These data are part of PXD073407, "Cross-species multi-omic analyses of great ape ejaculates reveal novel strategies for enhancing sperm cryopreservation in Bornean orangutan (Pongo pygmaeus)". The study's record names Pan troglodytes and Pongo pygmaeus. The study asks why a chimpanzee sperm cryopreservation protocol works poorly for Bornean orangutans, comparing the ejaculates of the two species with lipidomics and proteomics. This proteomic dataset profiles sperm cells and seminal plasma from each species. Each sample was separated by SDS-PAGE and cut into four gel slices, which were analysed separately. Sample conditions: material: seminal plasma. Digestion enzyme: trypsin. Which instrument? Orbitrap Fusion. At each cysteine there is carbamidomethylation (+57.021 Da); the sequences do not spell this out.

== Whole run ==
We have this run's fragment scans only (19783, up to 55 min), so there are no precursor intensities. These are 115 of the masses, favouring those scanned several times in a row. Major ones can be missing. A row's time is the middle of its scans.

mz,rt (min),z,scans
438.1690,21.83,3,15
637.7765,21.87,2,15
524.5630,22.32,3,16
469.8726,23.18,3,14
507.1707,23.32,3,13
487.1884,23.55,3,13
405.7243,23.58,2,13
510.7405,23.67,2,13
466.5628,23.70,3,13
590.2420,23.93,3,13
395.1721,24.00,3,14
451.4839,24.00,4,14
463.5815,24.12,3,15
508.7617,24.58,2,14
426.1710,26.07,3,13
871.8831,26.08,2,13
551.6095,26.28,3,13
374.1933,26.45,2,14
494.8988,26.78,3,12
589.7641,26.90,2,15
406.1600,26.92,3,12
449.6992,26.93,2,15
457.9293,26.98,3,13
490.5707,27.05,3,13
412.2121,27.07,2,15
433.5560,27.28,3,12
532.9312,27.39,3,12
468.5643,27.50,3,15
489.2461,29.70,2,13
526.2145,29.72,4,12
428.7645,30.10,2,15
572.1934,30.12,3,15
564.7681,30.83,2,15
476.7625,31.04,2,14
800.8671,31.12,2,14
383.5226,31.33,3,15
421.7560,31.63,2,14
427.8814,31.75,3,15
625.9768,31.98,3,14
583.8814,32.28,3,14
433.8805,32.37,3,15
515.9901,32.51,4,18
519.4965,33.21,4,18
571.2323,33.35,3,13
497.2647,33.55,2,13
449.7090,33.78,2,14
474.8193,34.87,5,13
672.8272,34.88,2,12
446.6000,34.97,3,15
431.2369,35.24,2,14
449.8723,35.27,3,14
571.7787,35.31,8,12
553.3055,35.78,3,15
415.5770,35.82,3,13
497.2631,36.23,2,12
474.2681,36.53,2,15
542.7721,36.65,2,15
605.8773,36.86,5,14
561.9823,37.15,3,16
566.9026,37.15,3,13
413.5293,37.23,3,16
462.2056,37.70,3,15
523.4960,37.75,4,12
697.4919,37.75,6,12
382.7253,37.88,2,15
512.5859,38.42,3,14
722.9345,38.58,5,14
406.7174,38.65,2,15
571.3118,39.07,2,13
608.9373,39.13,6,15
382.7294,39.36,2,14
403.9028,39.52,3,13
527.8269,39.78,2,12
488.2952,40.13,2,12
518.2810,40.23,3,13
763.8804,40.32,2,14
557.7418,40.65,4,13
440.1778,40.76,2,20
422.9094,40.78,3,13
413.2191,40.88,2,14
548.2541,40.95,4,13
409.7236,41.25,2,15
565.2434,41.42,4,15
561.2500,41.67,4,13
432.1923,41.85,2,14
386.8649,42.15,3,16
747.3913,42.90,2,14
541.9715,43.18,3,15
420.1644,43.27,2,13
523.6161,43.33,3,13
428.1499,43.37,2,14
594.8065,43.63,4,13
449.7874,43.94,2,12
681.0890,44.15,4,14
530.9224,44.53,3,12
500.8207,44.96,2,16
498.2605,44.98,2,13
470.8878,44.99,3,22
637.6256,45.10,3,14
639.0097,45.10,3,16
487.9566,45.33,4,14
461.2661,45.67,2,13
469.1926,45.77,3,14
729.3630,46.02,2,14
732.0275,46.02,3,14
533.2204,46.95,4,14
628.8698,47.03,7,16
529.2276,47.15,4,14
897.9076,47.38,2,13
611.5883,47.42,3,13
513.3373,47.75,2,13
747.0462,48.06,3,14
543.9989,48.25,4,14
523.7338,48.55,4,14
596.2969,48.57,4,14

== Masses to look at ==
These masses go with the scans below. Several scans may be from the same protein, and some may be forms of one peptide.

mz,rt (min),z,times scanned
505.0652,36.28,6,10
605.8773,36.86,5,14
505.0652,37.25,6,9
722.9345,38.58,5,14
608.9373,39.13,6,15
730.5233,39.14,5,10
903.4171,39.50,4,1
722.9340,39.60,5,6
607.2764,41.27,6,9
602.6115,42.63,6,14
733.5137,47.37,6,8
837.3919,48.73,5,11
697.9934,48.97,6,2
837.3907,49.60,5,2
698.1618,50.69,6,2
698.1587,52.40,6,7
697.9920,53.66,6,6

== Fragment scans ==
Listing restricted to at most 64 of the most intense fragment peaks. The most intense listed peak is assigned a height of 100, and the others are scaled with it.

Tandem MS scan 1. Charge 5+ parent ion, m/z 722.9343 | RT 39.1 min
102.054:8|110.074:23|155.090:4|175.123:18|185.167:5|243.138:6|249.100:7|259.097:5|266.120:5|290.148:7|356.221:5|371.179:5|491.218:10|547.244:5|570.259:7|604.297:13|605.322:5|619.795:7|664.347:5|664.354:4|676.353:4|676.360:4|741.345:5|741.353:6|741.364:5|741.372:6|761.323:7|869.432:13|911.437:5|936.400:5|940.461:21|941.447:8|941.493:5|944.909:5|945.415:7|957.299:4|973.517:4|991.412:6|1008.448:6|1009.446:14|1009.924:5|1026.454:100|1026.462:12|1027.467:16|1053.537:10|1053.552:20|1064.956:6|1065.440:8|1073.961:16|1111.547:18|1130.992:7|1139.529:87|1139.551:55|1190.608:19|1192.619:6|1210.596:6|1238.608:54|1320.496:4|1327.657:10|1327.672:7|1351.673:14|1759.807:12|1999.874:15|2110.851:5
Labelled peaks: imm. E = 102.05 | imm. H = 110.07 | b2-NH3 = 249.10 | b2 = 266.12 | y2 = 290.15 | int. IIE = 356.22 | y6++ = 371.18 | y4 = 491.22 | b5 = 547.24 | y5 = 604.30 | b12++ = 619.80 | y11++ = 664.35 | b13++ = 676.35 | y6 = 741.36 | y7 = 869.43 | b9 = 911.44 | y16-NH3++ = 936.40 | y8 = 940.46 | y16++ = 944.91 | y16++ 13C = 945.42 | b10-H2O = 1008.45 | y17++ = 1009.45 | b10 = 1026.45 | y9 = 1053.54 | y18-H2O++ = 1064.96 | y18-NH3++ = 1065.44 | y18++ = 1073.96 | a11 = 1111.55 | b11 = 1139.53 | y10 = 1190.61 | b12 = 1238.61 | y11 = 1327.66 | b13 = 1351.67 | y15 = 1759.81 | y17-H2O = 1999.87
Peptide matches:
- HQHGSHGGLDIVIIEEEDDSDHHLAQHLSNDR (99%)

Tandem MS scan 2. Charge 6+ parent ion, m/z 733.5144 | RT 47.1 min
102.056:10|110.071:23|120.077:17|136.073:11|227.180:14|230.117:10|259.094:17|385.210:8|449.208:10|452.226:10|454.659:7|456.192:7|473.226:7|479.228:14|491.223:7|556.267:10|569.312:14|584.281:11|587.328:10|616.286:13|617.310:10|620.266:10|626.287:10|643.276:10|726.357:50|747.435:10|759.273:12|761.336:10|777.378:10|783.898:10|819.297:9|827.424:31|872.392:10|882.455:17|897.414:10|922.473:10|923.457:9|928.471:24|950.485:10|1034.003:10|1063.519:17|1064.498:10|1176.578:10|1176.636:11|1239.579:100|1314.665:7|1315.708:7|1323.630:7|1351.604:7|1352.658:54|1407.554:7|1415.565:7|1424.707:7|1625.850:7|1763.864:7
Labelled peaks: y1-H2O = 102.06 | imm. H = 110.07 | int. EE = 259.09 | b8++ = 449.21 | int. HLSN = 452.23 | b14++ = 726.36 | b8 = 897.41 | y16++ = 950.49 | y9 = 1063.52 | y10 = 1176.58 | b12 = 1239.58 | y23-NH3++ = 1351.60 | b13 = 1352.66 | y12-NH3 = 1424.71 | y14 = 1625.85
Peptide matches:
- GRHQHGSHGGLDIVIIEEEDDSDHHLAQHLSNDRNPLFT (60%)

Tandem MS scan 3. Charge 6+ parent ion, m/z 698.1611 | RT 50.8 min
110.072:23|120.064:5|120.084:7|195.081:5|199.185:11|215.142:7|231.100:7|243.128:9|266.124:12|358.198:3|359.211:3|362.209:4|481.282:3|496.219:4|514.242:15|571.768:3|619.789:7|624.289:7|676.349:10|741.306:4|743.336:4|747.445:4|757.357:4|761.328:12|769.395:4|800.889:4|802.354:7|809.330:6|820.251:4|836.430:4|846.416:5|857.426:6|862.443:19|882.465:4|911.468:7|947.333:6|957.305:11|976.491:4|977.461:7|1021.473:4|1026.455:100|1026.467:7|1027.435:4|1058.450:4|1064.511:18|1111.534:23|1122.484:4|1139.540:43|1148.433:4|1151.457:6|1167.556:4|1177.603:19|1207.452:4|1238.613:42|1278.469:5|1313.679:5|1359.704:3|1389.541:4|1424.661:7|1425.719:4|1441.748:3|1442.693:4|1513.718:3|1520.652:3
Against scan 1, this peptide measures about 573.29 Da heavier. The peaks in common include that scan's b2, b10, b11, b12 and b13++. Shifted by that mass: that scan's y4 to 1064.51 (y9 here), y5 to 1177.60 (y10 here), y7 to 1442.69 (y12 here), y8 to 1513.72 (y13 here).
Labelled peaks: imm. H = 110.07 | y1 = 120.06 | b2 = 266.12 | y3-H2O = 362.21 | b13++ = 676.35 | b7 = 741.31 | y7 = 862.44 | y8 = 977.46 | b10 = 1026.46 | y9 = 1064.51 | a11 = 1111.53 | b11 = 1139.54 | y31+++ = 1167.56 | y10 = 1177.60 | b12 = 1238.61 | y12 = 1442.69 | y13 = 1513.72
Peptide matches:
- HQHGSHGGLDIVIIEEEDDSDHHLAQHLSN[+0.9840]DRNPLFT (85%)

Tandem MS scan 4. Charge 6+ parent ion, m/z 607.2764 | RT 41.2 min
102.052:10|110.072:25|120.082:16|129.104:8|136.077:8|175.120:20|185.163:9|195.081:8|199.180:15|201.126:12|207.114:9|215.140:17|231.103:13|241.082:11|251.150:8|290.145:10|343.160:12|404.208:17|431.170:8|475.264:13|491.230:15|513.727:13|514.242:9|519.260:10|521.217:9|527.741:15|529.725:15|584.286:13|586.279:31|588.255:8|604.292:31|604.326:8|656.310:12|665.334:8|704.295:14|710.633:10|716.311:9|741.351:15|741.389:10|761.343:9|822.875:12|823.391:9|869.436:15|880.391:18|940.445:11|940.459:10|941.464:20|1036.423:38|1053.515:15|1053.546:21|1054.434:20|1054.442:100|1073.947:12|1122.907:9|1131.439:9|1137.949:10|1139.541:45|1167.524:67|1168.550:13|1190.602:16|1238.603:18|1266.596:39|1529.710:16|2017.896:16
Relative to scan 1, this peptide measures about 27.98 Da heavier. Recurring here: that scan's y2, y4, y6, y7, y8, y9, y10 and y18++. Shifted by that mass: that scan's b10 to 1054.44, b11 to 1167.52, b12 to 1266.60.
Labelled peaks: imm. H = 110.07 | y1 = 175.12 | int. HL = 251.15 | y2 = 290.15 | int. GGLD = 343.16 | b3 = 431.17 | y4 = 491.23 | b16+++ = 584.29 | precursor-H2O^6 = 604.29 | y18+++ = 716.31 | y6 = 741.35 | y14++ = 822.88 | y7 = 869.44 | y15++ = 880.39 | b17++ = 940.45 | y8 = 940.46 | b10-H2O = 1036.42 | y9 = 1053.55 | b10 = 1054.44 | y18++ = 1073.95 | b11 = 1167.52 | y10 = 1190.60 | a12 = 1238.60 | b12 = 1266.60 | y13 = 1529.71 | y17 = 2017.90
Peptide matches:
- [+27.9949]-HQHGSHGGLDIVIIEEEDDSDHHLAQHLSNDR (70%)
- HQHGS[+27.9949]HGGLDIVIIEEEDDSDHHLAQHLSNDR (15%)
Localization is not certain.

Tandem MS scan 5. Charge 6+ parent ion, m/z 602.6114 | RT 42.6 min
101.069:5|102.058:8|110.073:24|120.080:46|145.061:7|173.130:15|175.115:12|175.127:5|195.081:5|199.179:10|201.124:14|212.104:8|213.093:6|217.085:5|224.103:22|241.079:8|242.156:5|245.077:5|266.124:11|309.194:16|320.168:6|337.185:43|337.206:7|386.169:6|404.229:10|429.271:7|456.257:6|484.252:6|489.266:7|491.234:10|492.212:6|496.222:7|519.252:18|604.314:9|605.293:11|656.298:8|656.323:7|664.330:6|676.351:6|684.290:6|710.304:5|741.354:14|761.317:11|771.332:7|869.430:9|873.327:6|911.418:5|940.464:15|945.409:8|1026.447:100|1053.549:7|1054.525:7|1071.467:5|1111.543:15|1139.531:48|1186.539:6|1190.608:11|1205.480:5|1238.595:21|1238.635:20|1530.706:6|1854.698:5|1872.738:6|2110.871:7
Same neutral mass as scan 1, in a different charge state, but 4 min later. The peaks in common include scan 1's b11, b12, b13++, y6, y7, y8, y9 and y10.
Labelled peaks: imm. Q = 101.07 | imm. H = 110.07 | b2 = 266.12 | y5 = 604.31 | a6 = 656.30 | b18+++ = 656.32 | y11++ = 664.33 | b13++ = 676.35 | b6 = 684.29 | y6 = 741.35 | y7 = 869.43 | b9 = 911.42 | y8 = 940.46 | b10 = 1026.45 | y9 = 1053.55 | a11 = 1111.54 | b11 = 1139.53 | y10 = 1190.61 | b12 = 1238.60
Peptide matches:
- HQHGSHGGLDIVIIEEEDDSDHHLAQHLSNDR (90%)

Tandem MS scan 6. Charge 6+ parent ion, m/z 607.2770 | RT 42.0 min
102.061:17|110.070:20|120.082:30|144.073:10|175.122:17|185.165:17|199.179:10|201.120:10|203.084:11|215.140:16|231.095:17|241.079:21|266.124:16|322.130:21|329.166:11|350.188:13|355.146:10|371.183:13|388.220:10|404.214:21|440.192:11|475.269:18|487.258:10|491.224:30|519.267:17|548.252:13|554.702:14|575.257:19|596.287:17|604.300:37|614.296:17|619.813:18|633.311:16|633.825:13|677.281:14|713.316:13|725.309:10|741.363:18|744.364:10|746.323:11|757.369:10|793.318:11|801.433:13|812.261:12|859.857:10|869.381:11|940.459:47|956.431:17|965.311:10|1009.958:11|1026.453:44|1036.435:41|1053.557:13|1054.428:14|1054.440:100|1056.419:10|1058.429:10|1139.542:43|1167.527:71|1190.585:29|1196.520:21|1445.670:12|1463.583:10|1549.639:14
Labelled peaks: imm. H = 110.07 | y1 = 175.12 | b2 = 266.12 | y6++ = 371.18 | y4 = 491.22 | b11-H2O++ = 575.26 | y5 = 604.30 | y6 = 741.36 | y8 = 940.46 | a10 = 1026.45 | b10-H2O = 1036.44 | y9 = 1053.56 | b10 = 1054.44 | b11 = 1167.53 | y10 = 1190.59
Peptide matches:
- HQHGS[+27.9949]HGGLDIVIIEEEDDSDHHLAQHLSNDR (20%)
- HQHGSHGGLDIVIIEEEDDS[+27.9949]DHHLAQHLSNDR (15%)
Localization is not certain.

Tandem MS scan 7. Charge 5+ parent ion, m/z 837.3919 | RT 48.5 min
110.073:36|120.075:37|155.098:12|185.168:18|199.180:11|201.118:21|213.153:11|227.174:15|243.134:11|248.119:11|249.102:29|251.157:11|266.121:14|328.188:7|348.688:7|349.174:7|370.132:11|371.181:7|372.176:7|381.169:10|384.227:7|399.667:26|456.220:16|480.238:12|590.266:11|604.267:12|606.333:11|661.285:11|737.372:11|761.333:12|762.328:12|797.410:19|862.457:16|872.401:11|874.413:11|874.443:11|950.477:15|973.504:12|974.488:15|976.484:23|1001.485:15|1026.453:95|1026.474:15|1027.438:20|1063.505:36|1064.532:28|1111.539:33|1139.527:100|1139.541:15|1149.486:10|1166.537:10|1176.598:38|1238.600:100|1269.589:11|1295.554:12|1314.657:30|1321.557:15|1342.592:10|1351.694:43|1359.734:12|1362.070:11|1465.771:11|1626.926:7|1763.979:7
Compared with scan 3, this peptide measures about 1.00 Da lighter. Recurring here: scan 3's b2, b10, b11, b12 and y7. Moved by the same mass: scan 3's y9 to 1063.51, y10 to 1176.60.
Labelled peaks: imm. H = 110.07 | int. II-CO = 199.18 | int. II = 227.17 | int. IE = 243.13 | b2-H2O = 248.12 | b2-NH3 = 249.10 | b2 = 266.12 | int. DIV = 328.19 | int. IEE = 372.18 | b8++ = 399.67 | b9++ = 456.22 | y8-NH3++ = 480.24 | b15++ = 797.41 | y7 = 862.46 | y16++ = 950.48 | y8 = 976.48 | b10 = 1026.45 | y9 = 1063.51 | a11 = 1111.54 | b11 = 1139.54 | y20++ = 1166.54 | y10 = 1176.60 | b12 = 1238.60 | b13 = 1351.69
Peptide matches:
- HQHGSHGGLDIVIIEEEDDSDHHLAQHLSNDRNPLFT (90%)

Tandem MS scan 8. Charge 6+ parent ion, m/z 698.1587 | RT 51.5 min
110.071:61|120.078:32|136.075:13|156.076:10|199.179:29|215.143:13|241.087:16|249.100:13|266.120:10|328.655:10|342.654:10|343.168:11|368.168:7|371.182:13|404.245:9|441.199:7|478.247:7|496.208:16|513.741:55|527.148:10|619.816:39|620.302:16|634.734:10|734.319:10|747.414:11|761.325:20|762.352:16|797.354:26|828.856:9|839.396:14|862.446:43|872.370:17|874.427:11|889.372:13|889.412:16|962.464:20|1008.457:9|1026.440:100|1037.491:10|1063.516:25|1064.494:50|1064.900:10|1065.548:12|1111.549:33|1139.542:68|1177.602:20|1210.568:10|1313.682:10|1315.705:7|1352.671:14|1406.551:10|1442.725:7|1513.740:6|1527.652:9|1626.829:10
Same precursor as scan 3. Shared peaks include that scan's b2, b10, b11, y7, y9, y10 and y13.
Labelled peaks: imm. H = 110.07 | imm. F = 120.08 | b2-NH3 = 249.10 | b2 = 266.12 | b6++ = 342.65 | b12++ = 619.82 | y6 = 747.41 | y7 = 862.45 | b10-H2O = 1008.46 | b10 = 1026.44 | y9 = 1064.49 | a11 = 1111.55 | b11 = 1139.54 | y10 = 1177.60 | y12 = 1442.73 | y13 = 1513.74 | y14 = 1626.83
Peptide matches:
- HQHGSHGGLDIVIIEEEDDSDHHLAQHLSN[+0.9840]DRNPLFT (90%)

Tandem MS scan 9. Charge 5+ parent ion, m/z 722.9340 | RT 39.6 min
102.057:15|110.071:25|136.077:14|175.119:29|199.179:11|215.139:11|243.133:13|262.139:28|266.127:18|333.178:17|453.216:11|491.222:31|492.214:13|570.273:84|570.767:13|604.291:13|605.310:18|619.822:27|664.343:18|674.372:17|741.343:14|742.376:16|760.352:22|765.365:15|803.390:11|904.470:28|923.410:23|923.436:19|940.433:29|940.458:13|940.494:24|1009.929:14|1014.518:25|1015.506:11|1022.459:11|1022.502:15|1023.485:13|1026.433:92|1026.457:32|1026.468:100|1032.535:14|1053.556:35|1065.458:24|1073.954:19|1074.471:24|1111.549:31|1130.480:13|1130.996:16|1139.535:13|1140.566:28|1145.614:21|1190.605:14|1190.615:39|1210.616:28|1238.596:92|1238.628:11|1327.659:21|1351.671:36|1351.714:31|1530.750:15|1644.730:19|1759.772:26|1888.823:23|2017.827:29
The same precursor as scan 1. The peaks in common include scan 1's y4, y8, y9, y10, y11, y11++, y15 and y18++.
Labelled peaks: imm. H = 110.07 | y1 = 175.12 | int. IE-CO = 215.14 | int. IE = 243.13 | b2 = 266.13 | y4 = 491.22 | b11++ = 570.27 | y11++ = 664.34 | y13++ = 765.37 | y8-NH3 = 923.44 | y8 = 940.46 | b10 = 1026.46 | y9 = 1053.56 | y18-NH3++ = 1065.46 | y18++ = 1073.95 | y19++ = 1130.48 | b11 = 1139.54 | y10 = 1190.61 | a12 = 1210.62 | b12 = 1238.60 | y11 = 1327.66 | b13 = 1351.67 | y14 = 1644.73 | y15 = 1759.77 | y16 = 1888.82
Peptide matches:
- HQHGSHGGLDIVIIEEEDDSDHHLAQHLSNDR (99%)

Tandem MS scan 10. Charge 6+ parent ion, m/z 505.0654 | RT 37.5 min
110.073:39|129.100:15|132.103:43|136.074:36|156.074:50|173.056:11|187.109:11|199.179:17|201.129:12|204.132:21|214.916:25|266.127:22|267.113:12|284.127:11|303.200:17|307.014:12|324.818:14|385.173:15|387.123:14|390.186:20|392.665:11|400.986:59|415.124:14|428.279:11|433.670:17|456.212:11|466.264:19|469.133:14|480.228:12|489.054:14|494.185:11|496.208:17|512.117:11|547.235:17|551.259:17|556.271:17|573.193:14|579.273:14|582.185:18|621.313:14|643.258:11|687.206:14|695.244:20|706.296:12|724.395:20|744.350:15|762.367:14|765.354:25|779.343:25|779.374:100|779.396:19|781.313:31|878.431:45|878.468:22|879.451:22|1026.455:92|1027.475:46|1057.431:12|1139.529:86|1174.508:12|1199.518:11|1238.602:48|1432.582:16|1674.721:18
Relative to scan 5, this peptide measures about 585.28 Da lighter. The peaks in common include that scan's b2, b10, b11 and b12.
Labelled peaks: imm. H = 110.07 | b2 = 266.13 | y2-NH3 = 267.11 | b3-H2O = 385.17 | b9++ = 456.21 | b5 = 547.24 | y11-H2O++ = 643.26 | y20+++ = 762.37 | y13++ = 781.31 | b10 = 1026.46 | b11 = 1139.53 | y10 = 1174.51 | b12 = 1238.60 | y12 = 1432.58 | y14 = 1674.72
Peptide matches:
- HQHGSHGGLDIVIIEEEDDSDHHLAQH (90%)

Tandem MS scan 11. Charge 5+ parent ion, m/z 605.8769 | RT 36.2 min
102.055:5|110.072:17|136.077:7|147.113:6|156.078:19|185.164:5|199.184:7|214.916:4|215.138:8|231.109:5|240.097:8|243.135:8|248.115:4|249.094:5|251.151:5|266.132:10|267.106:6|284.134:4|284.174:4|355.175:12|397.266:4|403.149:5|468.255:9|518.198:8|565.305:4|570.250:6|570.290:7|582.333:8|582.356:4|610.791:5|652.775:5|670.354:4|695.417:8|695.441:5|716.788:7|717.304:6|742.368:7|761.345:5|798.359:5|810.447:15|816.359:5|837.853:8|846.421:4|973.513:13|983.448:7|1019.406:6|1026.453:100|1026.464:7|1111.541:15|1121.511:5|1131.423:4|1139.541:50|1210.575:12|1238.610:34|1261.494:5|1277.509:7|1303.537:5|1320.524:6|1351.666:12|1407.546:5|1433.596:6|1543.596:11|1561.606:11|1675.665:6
The same neutral mass as scan 10, at another charge. Shared peaks include that scan's b10, b11 and b12.
Labelled peaks: imm. E = 102.06 | imm. H = 110.07 | y1 = 156.08 | int. IE-CO = 215.14 | int. IE = 243.14 | b2-H2O = 248.12 | b2-NH3 = 249.09 | int. HL = 251.15 | y2-NH3 = 267.11 | y2 = 284.13 | y3 = 355.18 | y4 = 468.26 | b12-H2O++ = 610.79 | y12++ = 716.79 | y6 = 742.37 | y14++ = 837.85 | b10 = 1026.45 | a11 = 1111.54 | b11-H2O = 1121.51 | b11 = 1139.54 | b12 = 1238.61 | y11 = 1303.54 | b13 = 1351.67 | y13-H2O = 1543.60 | y13 = 1561.61
Peptide matches:
- HQHGSHGGLDIVIIEEEDDSDHHLAQH (90%)

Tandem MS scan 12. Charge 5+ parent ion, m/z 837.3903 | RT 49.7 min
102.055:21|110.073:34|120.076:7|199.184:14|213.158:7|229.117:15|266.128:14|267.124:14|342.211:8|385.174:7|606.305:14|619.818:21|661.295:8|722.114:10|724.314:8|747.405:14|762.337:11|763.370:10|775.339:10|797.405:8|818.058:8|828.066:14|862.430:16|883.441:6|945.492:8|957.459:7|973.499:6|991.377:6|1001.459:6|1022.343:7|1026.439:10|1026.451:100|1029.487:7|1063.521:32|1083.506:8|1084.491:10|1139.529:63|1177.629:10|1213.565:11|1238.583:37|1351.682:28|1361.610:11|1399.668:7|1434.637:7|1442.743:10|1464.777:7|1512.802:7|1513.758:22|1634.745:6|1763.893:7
Same precursor as scan 7. The peaks in common include scan 7's b2, b10, b11, b12, b13, b15++ and y9.
Labelled peaks: y1-H2O = 102.06 | imm. H = 110.07 | int. IV = 213.16 | int. LD = 229.12 | b2 = 266.13 | b3-H2O = 385.17 | y6 = 747.41 | b15++ = 797.41 | y7 = 862.43 | b26+++ = 957.46 | b10 = 1026.45 | y9 = 1063.52 | b11 = 1139.53 | b12 = 1238.58 | b13 = 1351.68 | b14 = 1464.78
Peptide matches:
- HQHGSHGGLDIVIIEEEDDSDHHLAQHLSNDRNPLFT (90%)

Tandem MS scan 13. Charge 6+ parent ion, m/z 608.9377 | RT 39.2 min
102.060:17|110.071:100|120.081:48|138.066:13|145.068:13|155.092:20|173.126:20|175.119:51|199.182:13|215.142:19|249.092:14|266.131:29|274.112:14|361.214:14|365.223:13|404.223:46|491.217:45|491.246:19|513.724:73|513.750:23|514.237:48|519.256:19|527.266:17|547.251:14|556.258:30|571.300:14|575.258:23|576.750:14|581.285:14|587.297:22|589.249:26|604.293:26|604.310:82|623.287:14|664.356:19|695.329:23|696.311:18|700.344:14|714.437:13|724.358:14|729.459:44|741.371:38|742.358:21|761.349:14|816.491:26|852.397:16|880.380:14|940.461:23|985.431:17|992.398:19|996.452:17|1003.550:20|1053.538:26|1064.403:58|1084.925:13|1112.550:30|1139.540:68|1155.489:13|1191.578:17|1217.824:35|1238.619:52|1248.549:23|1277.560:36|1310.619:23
Labelled peaks: imm. H = 110.07 | y1 = 175.12 | y4 = 491.22 | y9++ = 527.27 | y10-NH3++ = 587.30 | b11++ = 589.25 | y5 = 604.31 | b13++ = 695.33 | y6 = 741.37 | y7-NH3 = 852.40 | y15++ = 880.38 | y8 = 940.46 | y9 = 1053.54 | b10 = 1064.40 | y11-NH3 = 1310.62
Peptide matches:
- HQHGSHGGLDIVIIEEEDDSDHHLAQHLSNDR with a calcium ion in place of two protons (+37.947 Da); the site is not settled (40%)

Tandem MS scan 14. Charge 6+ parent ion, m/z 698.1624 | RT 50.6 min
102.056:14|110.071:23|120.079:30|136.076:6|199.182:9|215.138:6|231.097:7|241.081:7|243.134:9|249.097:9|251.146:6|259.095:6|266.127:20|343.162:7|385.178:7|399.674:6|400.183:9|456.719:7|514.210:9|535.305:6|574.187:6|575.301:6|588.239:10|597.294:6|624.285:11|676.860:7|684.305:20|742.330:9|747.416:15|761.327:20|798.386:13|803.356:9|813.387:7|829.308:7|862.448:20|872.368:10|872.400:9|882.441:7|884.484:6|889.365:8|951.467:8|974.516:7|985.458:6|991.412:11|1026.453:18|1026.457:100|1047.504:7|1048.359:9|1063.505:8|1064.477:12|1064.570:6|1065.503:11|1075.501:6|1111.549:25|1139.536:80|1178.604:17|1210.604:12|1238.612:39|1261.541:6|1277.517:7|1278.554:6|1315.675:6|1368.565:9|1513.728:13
Labelled peaks: y1-H2O = 102.06 | imm. H = 110.07 | imm. F = 120.08 | b2-NH3 = 249.10 | b2 = 266.13 | int. GGLD = 343.16 | b3-H2O = 385.18 | b8++ = 399.67 | b6 = 684.31 | y6 = 747.42 | y7 = 862.45 | y15++ = 882.44 | b10 = 1026.45 | a11 = 1111.55 | b11 = 1139.54 | a12 = 1210.60 | b12 = 1238.61 | y13 = 1513.73
Peptide matches:
- HQHGSHGGLDIVIIEEEDDSDHHLAQHLSN[+0.9840]DRNPLFT (35%)
- HQHGSHGGLDIVIIEEEDDSDHHLAQHLSNDRNPLFT at M+1 (30%)
- HQHGSHGGLDIVIIEEEDDSDHHLAQ[+0.9840]HLSNDRNPLFT (25%)

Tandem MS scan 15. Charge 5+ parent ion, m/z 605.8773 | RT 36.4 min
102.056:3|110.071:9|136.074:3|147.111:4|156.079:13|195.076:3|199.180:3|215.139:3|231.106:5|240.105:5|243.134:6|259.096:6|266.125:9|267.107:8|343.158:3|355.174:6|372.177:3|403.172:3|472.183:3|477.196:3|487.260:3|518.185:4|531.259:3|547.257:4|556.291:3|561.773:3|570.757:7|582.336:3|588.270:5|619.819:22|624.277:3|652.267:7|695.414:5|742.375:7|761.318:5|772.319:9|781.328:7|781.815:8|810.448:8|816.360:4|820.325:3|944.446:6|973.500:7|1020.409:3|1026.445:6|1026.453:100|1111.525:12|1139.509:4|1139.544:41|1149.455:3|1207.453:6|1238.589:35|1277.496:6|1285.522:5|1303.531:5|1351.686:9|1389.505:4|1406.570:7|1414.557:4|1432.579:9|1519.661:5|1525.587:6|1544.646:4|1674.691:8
The same neutral mass as scan 10, at another charge. The peaks in common include that scan's b2, b10, b11, b12, y12 and y14.
Labelled peaks: imm. E = 102.06 | imm. H = 110.07 | y1 = 156.08 | int. IE-CO = 215.14 | int. IE = 243.13 | b2 = 266.13 | y2-NH3 = 267.11 | y3 = 355.17 | int. IEE = 372.18 | y11++ = 652.27 | y6 = 742.38 | y13-H2O++ = 772.32 | b8-NH3 = 781.33 | y8 = 944.45 | b10 = 1026.45 | b11 = 1139.54 | b12 = 1238.59 | y11-H2O = 1285.52 | y11 = 1303.53 | b13 = 1351.69 | y12-H2O = 1414.56 | y12 = 1432.58 | y14 = 1674.69
Peptide matches:
- HQHGSHGGLDIVIIEEEDDSDHHLAQH (90%)

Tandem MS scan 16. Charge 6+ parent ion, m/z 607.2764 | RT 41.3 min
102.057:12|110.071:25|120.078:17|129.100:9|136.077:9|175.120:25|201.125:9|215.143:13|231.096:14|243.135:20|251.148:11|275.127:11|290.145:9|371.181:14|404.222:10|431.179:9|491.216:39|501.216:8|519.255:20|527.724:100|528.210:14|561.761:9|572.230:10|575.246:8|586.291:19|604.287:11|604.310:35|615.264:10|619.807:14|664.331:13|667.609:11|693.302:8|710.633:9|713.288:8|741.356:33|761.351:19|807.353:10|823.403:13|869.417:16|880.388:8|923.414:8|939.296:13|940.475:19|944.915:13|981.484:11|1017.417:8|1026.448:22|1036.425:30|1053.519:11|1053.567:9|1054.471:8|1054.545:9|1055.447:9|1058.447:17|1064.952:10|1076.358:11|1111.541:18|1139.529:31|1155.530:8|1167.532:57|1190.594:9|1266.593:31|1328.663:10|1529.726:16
Compared with scan 1, the neutral mass is about 27.98 Da heavier. Recurring here: scan 1's y4, y5, y6, y6++, y7, y8, y10 and y16++. Shifted by that mass: scan 1's b11 to 1167.53, b12 to 1266.59.
Labelled peaks: imm. H = 110.07 | y1 = 175.12 | int. LS = 201.13 | int. IE = 243.14 | int. HL = 251.15 | y2 = 290.15 | y6++ = 371.18 | b3 = 431.18 | y4 = 491.22 | int. IEEE = 501.22 | b10++ = 527.72 | y5-H2O = 586.29 | precursor-H2O^6 = 604.29 | y5 = 604.31 | y11++ = 664.33 | y6 = 741.36 | y7 = 869.42 | y15++ = 880.39 | y8 = 940.48 | y16++ = 944.92 | b10-H2O = 1036.43 | y18-H2O++ = 1064.95 | a11 = 1139.53 | b31+++ = 1155.53 | b11 = 1167.53 | y10 = 1190.59 | b12 = 1266.59 | y13 = 1529.73
Peptide matches:
- [+27.9949]-HQHGSHGGLDIVIIEEEDDSDHHLAQHLSNDR (80%)
- HQHGS[+27.9949]HGGLDIVIIEEEDDSDHHLAQHLSNDR (5%)
Localization is not certain.

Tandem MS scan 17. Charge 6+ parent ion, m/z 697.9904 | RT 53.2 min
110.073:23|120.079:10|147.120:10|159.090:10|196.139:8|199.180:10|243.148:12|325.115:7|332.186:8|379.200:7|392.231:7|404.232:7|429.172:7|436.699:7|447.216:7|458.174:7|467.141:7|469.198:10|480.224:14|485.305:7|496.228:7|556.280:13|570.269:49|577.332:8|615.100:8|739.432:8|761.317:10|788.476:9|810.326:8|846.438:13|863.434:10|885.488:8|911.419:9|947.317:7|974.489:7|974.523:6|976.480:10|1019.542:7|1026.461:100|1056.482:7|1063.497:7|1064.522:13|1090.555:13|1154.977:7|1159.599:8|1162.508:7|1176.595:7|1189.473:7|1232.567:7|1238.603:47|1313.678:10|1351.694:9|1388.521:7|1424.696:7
The same neutral mass as scan 12, in a different charge state, but 4 min later. Recurring here: that scan's b10, b12, b13 and y9.
Labelled peaks: imm. H = 110.07 | imm. F = 120.08 | b9-H2O++ = 447.22 | y8-NH3++ = 480.22 | b11++ = 570.27 | b9 = 911.42 | y8 = 976.48 | b10 = 1026.46 | y9 = 1063.50 | y10 = 1176.60 | b12 = 1238.60 | y11 = 1313.68 | b13 = 1351.69 | y12-NH3 = 1424.70
Peptide matches:
- HQHGSHGGLDIVIIEEEDDSDHHLAQHLSNDRNPLFT (90%)

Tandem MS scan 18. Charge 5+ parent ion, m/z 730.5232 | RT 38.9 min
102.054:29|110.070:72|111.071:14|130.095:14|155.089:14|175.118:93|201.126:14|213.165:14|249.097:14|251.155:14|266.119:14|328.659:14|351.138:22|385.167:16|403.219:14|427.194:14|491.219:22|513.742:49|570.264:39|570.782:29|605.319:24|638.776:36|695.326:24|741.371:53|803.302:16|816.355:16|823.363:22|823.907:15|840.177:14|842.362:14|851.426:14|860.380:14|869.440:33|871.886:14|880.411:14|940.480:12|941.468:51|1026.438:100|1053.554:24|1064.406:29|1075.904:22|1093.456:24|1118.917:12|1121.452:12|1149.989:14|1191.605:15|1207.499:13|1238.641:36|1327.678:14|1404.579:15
Labelled peaks: imm. E = 102.05 | imm. H = 110.07 | y1 = 175.12 | b2-NH3 = 249.10 | y4 = 491.22 | b12++ = 638.78 | b13++ = 695.33 | y6 = 741.37 | y7-H2O = 851.43 | y7 = 869.44 | y15-NH3++ = 871.89 | y15++ = 880.41 | y8 = 940.48 | y9 = 1053.55 | b10 = 1064.41 | y11 = 1327.68
Peptide matches:
- HQHGSHGGLDIVIIEEEDDSDHHLAQHLSNDR, carrying a calcium ion in place of two protons (+37.947 Da) at an undetermined site (40%)

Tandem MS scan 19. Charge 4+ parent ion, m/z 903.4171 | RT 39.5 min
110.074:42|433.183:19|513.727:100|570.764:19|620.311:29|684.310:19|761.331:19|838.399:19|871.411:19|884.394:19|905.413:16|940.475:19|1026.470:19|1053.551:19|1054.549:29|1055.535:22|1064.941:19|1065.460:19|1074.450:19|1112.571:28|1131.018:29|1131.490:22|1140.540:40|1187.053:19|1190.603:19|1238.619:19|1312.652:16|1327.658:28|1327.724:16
The same neutral mass as scan 1, in a different charge state and at about the same time. The peaks in common include scan 1's b10, b12, y8, y9, y10 and y11.
Labelled peaks: imm. H = 110.07 | b10++ = 513.73 | b6 = 684.31 | y15-H2O++ = 871.41 | y8 = 940.48 | b10 = 1026.47 | y9 = 1053.55 | y18-H2O++ = 1064.94 | y18-NH3++ = 1065.46 | y20++ = 1187.05 | y10 = 1190.60 | b12 = 1238.62 | y11 = 1327.66
Peptide matches:
- HQHGSHGGLDIVIIEEEDDSDHHLAQHLSNDR (60%)

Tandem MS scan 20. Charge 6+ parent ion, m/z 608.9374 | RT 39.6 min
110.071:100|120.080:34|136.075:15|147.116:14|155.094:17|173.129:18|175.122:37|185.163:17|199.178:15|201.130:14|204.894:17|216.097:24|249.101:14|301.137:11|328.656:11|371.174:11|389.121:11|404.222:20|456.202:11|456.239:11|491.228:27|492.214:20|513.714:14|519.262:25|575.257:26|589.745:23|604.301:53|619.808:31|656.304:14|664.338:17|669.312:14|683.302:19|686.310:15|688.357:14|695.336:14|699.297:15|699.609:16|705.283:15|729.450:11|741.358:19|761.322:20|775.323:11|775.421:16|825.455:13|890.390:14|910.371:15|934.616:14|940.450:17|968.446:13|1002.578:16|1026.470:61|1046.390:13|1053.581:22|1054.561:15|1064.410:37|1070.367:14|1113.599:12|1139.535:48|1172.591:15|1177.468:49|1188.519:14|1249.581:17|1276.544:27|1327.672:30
Labelled peaks: imm. H = 110.07 | y1 = 175.12 | b2-NH3 = 249.10 | y4 = 491.23 | y5 = 604.30 | y11++ = 664.34 | b13-H2O++ = 686.31 | y6 = 741.36 | y8 = 940.45 | b10-H2O = 1046.39 | b10 = 1064.41 | y10-H2O = 1172.59 | b11 = 1177.47 | b12 = 1276.54 | y11 = 1327.67
Peptide matches:
- HQHGSHGGLDIVIIEEEDDSDHHLAQHLSNDR with a calcium ion in place of two protons (+37.947 Da) (unlocalised) (40%)

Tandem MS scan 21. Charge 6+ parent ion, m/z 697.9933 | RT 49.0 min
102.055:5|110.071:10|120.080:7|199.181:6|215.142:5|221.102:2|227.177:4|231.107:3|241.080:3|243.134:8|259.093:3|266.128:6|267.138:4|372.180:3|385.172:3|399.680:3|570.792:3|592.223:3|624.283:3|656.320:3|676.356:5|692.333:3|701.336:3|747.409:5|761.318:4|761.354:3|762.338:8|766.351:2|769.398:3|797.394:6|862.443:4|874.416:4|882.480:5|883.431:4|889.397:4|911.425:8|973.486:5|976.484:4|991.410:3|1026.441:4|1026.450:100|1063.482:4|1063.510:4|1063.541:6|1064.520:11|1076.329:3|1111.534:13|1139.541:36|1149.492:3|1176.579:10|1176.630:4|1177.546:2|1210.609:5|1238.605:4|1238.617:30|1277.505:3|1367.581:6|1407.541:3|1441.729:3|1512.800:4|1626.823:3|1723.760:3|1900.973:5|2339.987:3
The same neutral mass as scan 12, at another charge. The peaks in common include scan 12's b2, b10, b11, b12, y6, y7 and y9.
Labelled peaks: y1-H2O = 102.06 | imm. H = 110.07 | imm. F = 120.08 | int. II-CO = 199.18 | int. IE-CO = 215.14 | int. II = 227.18 | int. IE = 243.13 | int. EE = 259.09 | b2 = 266.13 | y2 = 267.14 | int. IEE = 372.18 | b3-H2O = 385.17 | b8++ = 399.68 | b18+++ = 656.32 | b13++ = 676.36 | y18+++ = 701.34 | y6 = 747.41 | y7 = 862.44 | a9 = 883.43 | b9 = 911.43 | y8 = 976.48 | b10 = 1026.45 | y9 = 1063.51 | b11 = 1139.54 | y10 = 1176.58 | a12 = 1210.61 | b12 = 1238.61 | y12 = 1441.73
Peptide matches:
- HQHGSHGGLDIVIIEEEDDSDHHLAQHLSNDRNPLFT (90%)

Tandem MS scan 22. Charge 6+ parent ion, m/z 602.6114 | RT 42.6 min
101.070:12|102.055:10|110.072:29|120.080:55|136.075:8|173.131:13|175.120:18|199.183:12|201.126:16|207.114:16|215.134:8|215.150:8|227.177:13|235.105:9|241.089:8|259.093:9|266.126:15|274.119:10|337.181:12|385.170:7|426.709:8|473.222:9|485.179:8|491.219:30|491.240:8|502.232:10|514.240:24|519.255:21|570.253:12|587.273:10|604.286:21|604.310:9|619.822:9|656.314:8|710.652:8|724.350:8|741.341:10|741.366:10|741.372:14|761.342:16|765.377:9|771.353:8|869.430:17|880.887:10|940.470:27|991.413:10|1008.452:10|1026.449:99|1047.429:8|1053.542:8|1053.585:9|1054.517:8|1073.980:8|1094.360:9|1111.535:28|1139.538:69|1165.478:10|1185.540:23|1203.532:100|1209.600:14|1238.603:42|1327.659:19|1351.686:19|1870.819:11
The same precursor as scan 5 and at about the same time. The peaks in common include scan 5's b11, b12, b18+++, y5, y6, y7, y8 and y9.
Labelled peaks: imm. Q = 101.07 | imm. E = 102.06 | imm. H = 110.07 | int. LS-CO = 173.13 | y1 = 175.12 | int. II-CO = 199.18 | int. LS = 201.13 | int. II = 227.18 | int. EE = 259.09 | b2 = 266.13 | b5++ = 274.12 | b3-H2O = 385.17 | y7-NH3++ = 426.71 | y4 = 491.22 | y15+++ = 587.27 | y5 = 604.31 | b18+++ = 656.31 | y6-NH3 = 724.35 | y6 = 741.37 | y13++ = 765.38 | y7 = 869.43 | y8 = 940.47 | b10-H2O = 1008.45 | b10 = 1026.45 | y9 = 1053.54 | a11 = 1111.54 | b11 = 1139.54 | b12 = 1238.60 | y11 = 1327.66 | b13 = 1351.69 | y16-H2O = 1870.82
Peptide matches:
- HQHGSHGGLDIVIIEEEDDSDHHLAQHLSNDR (99%)

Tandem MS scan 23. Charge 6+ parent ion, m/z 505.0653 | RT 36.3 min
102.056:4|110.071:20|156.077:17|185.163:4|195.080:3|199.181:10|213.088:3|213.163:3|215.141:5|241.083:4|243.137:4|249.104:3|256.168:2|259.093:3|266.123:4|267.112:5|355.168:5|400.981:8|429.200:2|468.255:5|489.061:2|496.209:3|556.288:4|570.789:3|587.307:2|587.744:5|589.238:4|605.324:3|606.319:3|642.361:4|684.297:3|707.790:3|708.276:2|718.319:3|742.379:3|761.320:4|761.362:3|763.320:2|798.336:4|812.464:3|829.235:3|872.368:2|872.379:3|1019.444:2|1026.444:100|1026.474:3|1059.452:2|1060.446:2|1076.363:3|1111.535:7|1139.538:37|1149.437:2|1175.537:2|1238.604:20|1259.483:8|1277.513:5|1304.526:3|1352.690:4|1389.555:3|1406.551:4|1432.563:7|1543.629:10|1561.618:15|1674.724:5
Same neutral mass as scan 11, in a different charge state and at about the same time. Recurring here: scan 11's b10, b11, b12, y1, y3, y4, y6 and y13.
Labelled peaks: imm. H = 110.07 | y1 = 156.08 | int. EE-H2O = 241.08 | int. EE = 259.09 | b2 = 266.12 | y2-NH3 = 267.11 | y3 = 355.17 | y7++ = 429.20 | y4 = 468.26 | y10++ = 587.74 | y5 = 605.32 | b6 = 684.30 | y12-H2O++ = 707.79 | y12-NH3++ = 708.28 | y6 = 742.38 | b8 = 798.34 | b10 = 1026.44 | y9 = 1059.45 | a11 = 1111.54 | b11 = 1139.54 | b12 = 1238.60 | y12 = 1432.56 | y13-H2O = 1543.63 | y13 = 1561.62 | y14 = 1674.72
Peptide matches:
- HQHGSHGGLDIVIIEEEDDSDHHLAQH (99%)

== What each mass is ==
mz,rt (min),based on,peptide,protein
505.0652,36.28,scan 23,HQHGSHGGLDIVIIEEEDDSDHHLAQH,SEMG1
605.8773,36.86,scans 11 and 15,HQHGSHGGLDIVIIEEEDDSDHHLAQH,SEMG1
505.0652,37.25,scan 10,HQHGSHGGLDIVIIEEEDDSDHHLAQH,SEMG1
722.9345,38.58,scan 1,HQHGSHGGLDIVIIEEEDDSDHHLAQHLSNDR,SEMG1
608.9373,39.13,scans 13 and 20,HQHGSHGGLDIVIIEEEDDSDHHLAQHLSNDR with a calcium ion in place of two protons (+37.947 Da) (unlocalised) (only a guess),"SEMG1, if the peptide is right"
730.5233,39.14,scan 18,HQHGSHGGLDIVIIEEEDDSDHHLAQHLSNDR with a calcium ion in place of two protons (+37.947 Da) (unlocalised) (only a guess),"SEMG1, if the peptide is right"
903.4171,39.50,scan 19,HQHGSHGGLDIVIIEEEDDSDHHLAQHLSNDR (uncertain),"SEMG1, if the peptide is right"
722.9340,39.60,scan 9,HQHGSHGGLDIVIIEEEDDSDHHLAQHLSNDR,SEMG1
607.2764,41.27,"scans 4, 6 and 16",[+27.9949]-HQHGSHGGLDIVIIEEEDDSDHHLAQHLSNDR (site uncertain),SEMG1
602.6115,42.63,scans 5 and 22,HQHGSHGGLDIVIIEEEDDSDHHLAQHLSNDR,SEMG1
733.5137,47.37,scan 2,GRHQHGSHGGLDIVIIEEEDDSDHHLAQHLSNDRNPLFT (uncertain),"SEMG1, if the peptide is right"
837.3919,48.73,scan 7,HQHGSHGGLDIVIIEEEDDSDHHLAQHLSNDRNPLFT,SEMG1
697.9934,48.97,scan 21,HQHGSHGGLDIVIIEEEDDSDHHLAQHLSNDRNPLFT,SEMG1
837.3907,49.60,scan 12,HQHGSHGGLDIVIIEEEDDSDHHLAQHLSNDRNPLFT,SEMG1
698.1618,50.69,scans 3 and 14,HQHGSHGGLDIVIIEEEDDSDHHLAQHLSN[+0.9840]DRNPLFT,SEMG1
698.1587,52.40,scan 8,HQHGSHGGLDIVIIEEEDDSDHHLAQHLSN[+0.9840]DRNPLFT,SEMG1
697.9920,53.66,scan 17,HQHGSHGGLDIVIIEEEDDSDHHLAQHLSNDRNPLFT,SEMG1

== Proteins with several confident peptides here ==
- Scans 1, 3, 4, 5, 7, 8, 9, 10, 11, 12, 14, 15, 16, 17, 21, 22 and 23: 3 peptides of Semenogelin I isoform a preproprotein (SEMG1, A4K2P2). These scans cover residues 666-702 of its 702 residues. Scans 2, 6, 13, 18, 19 and 20 may belong here too.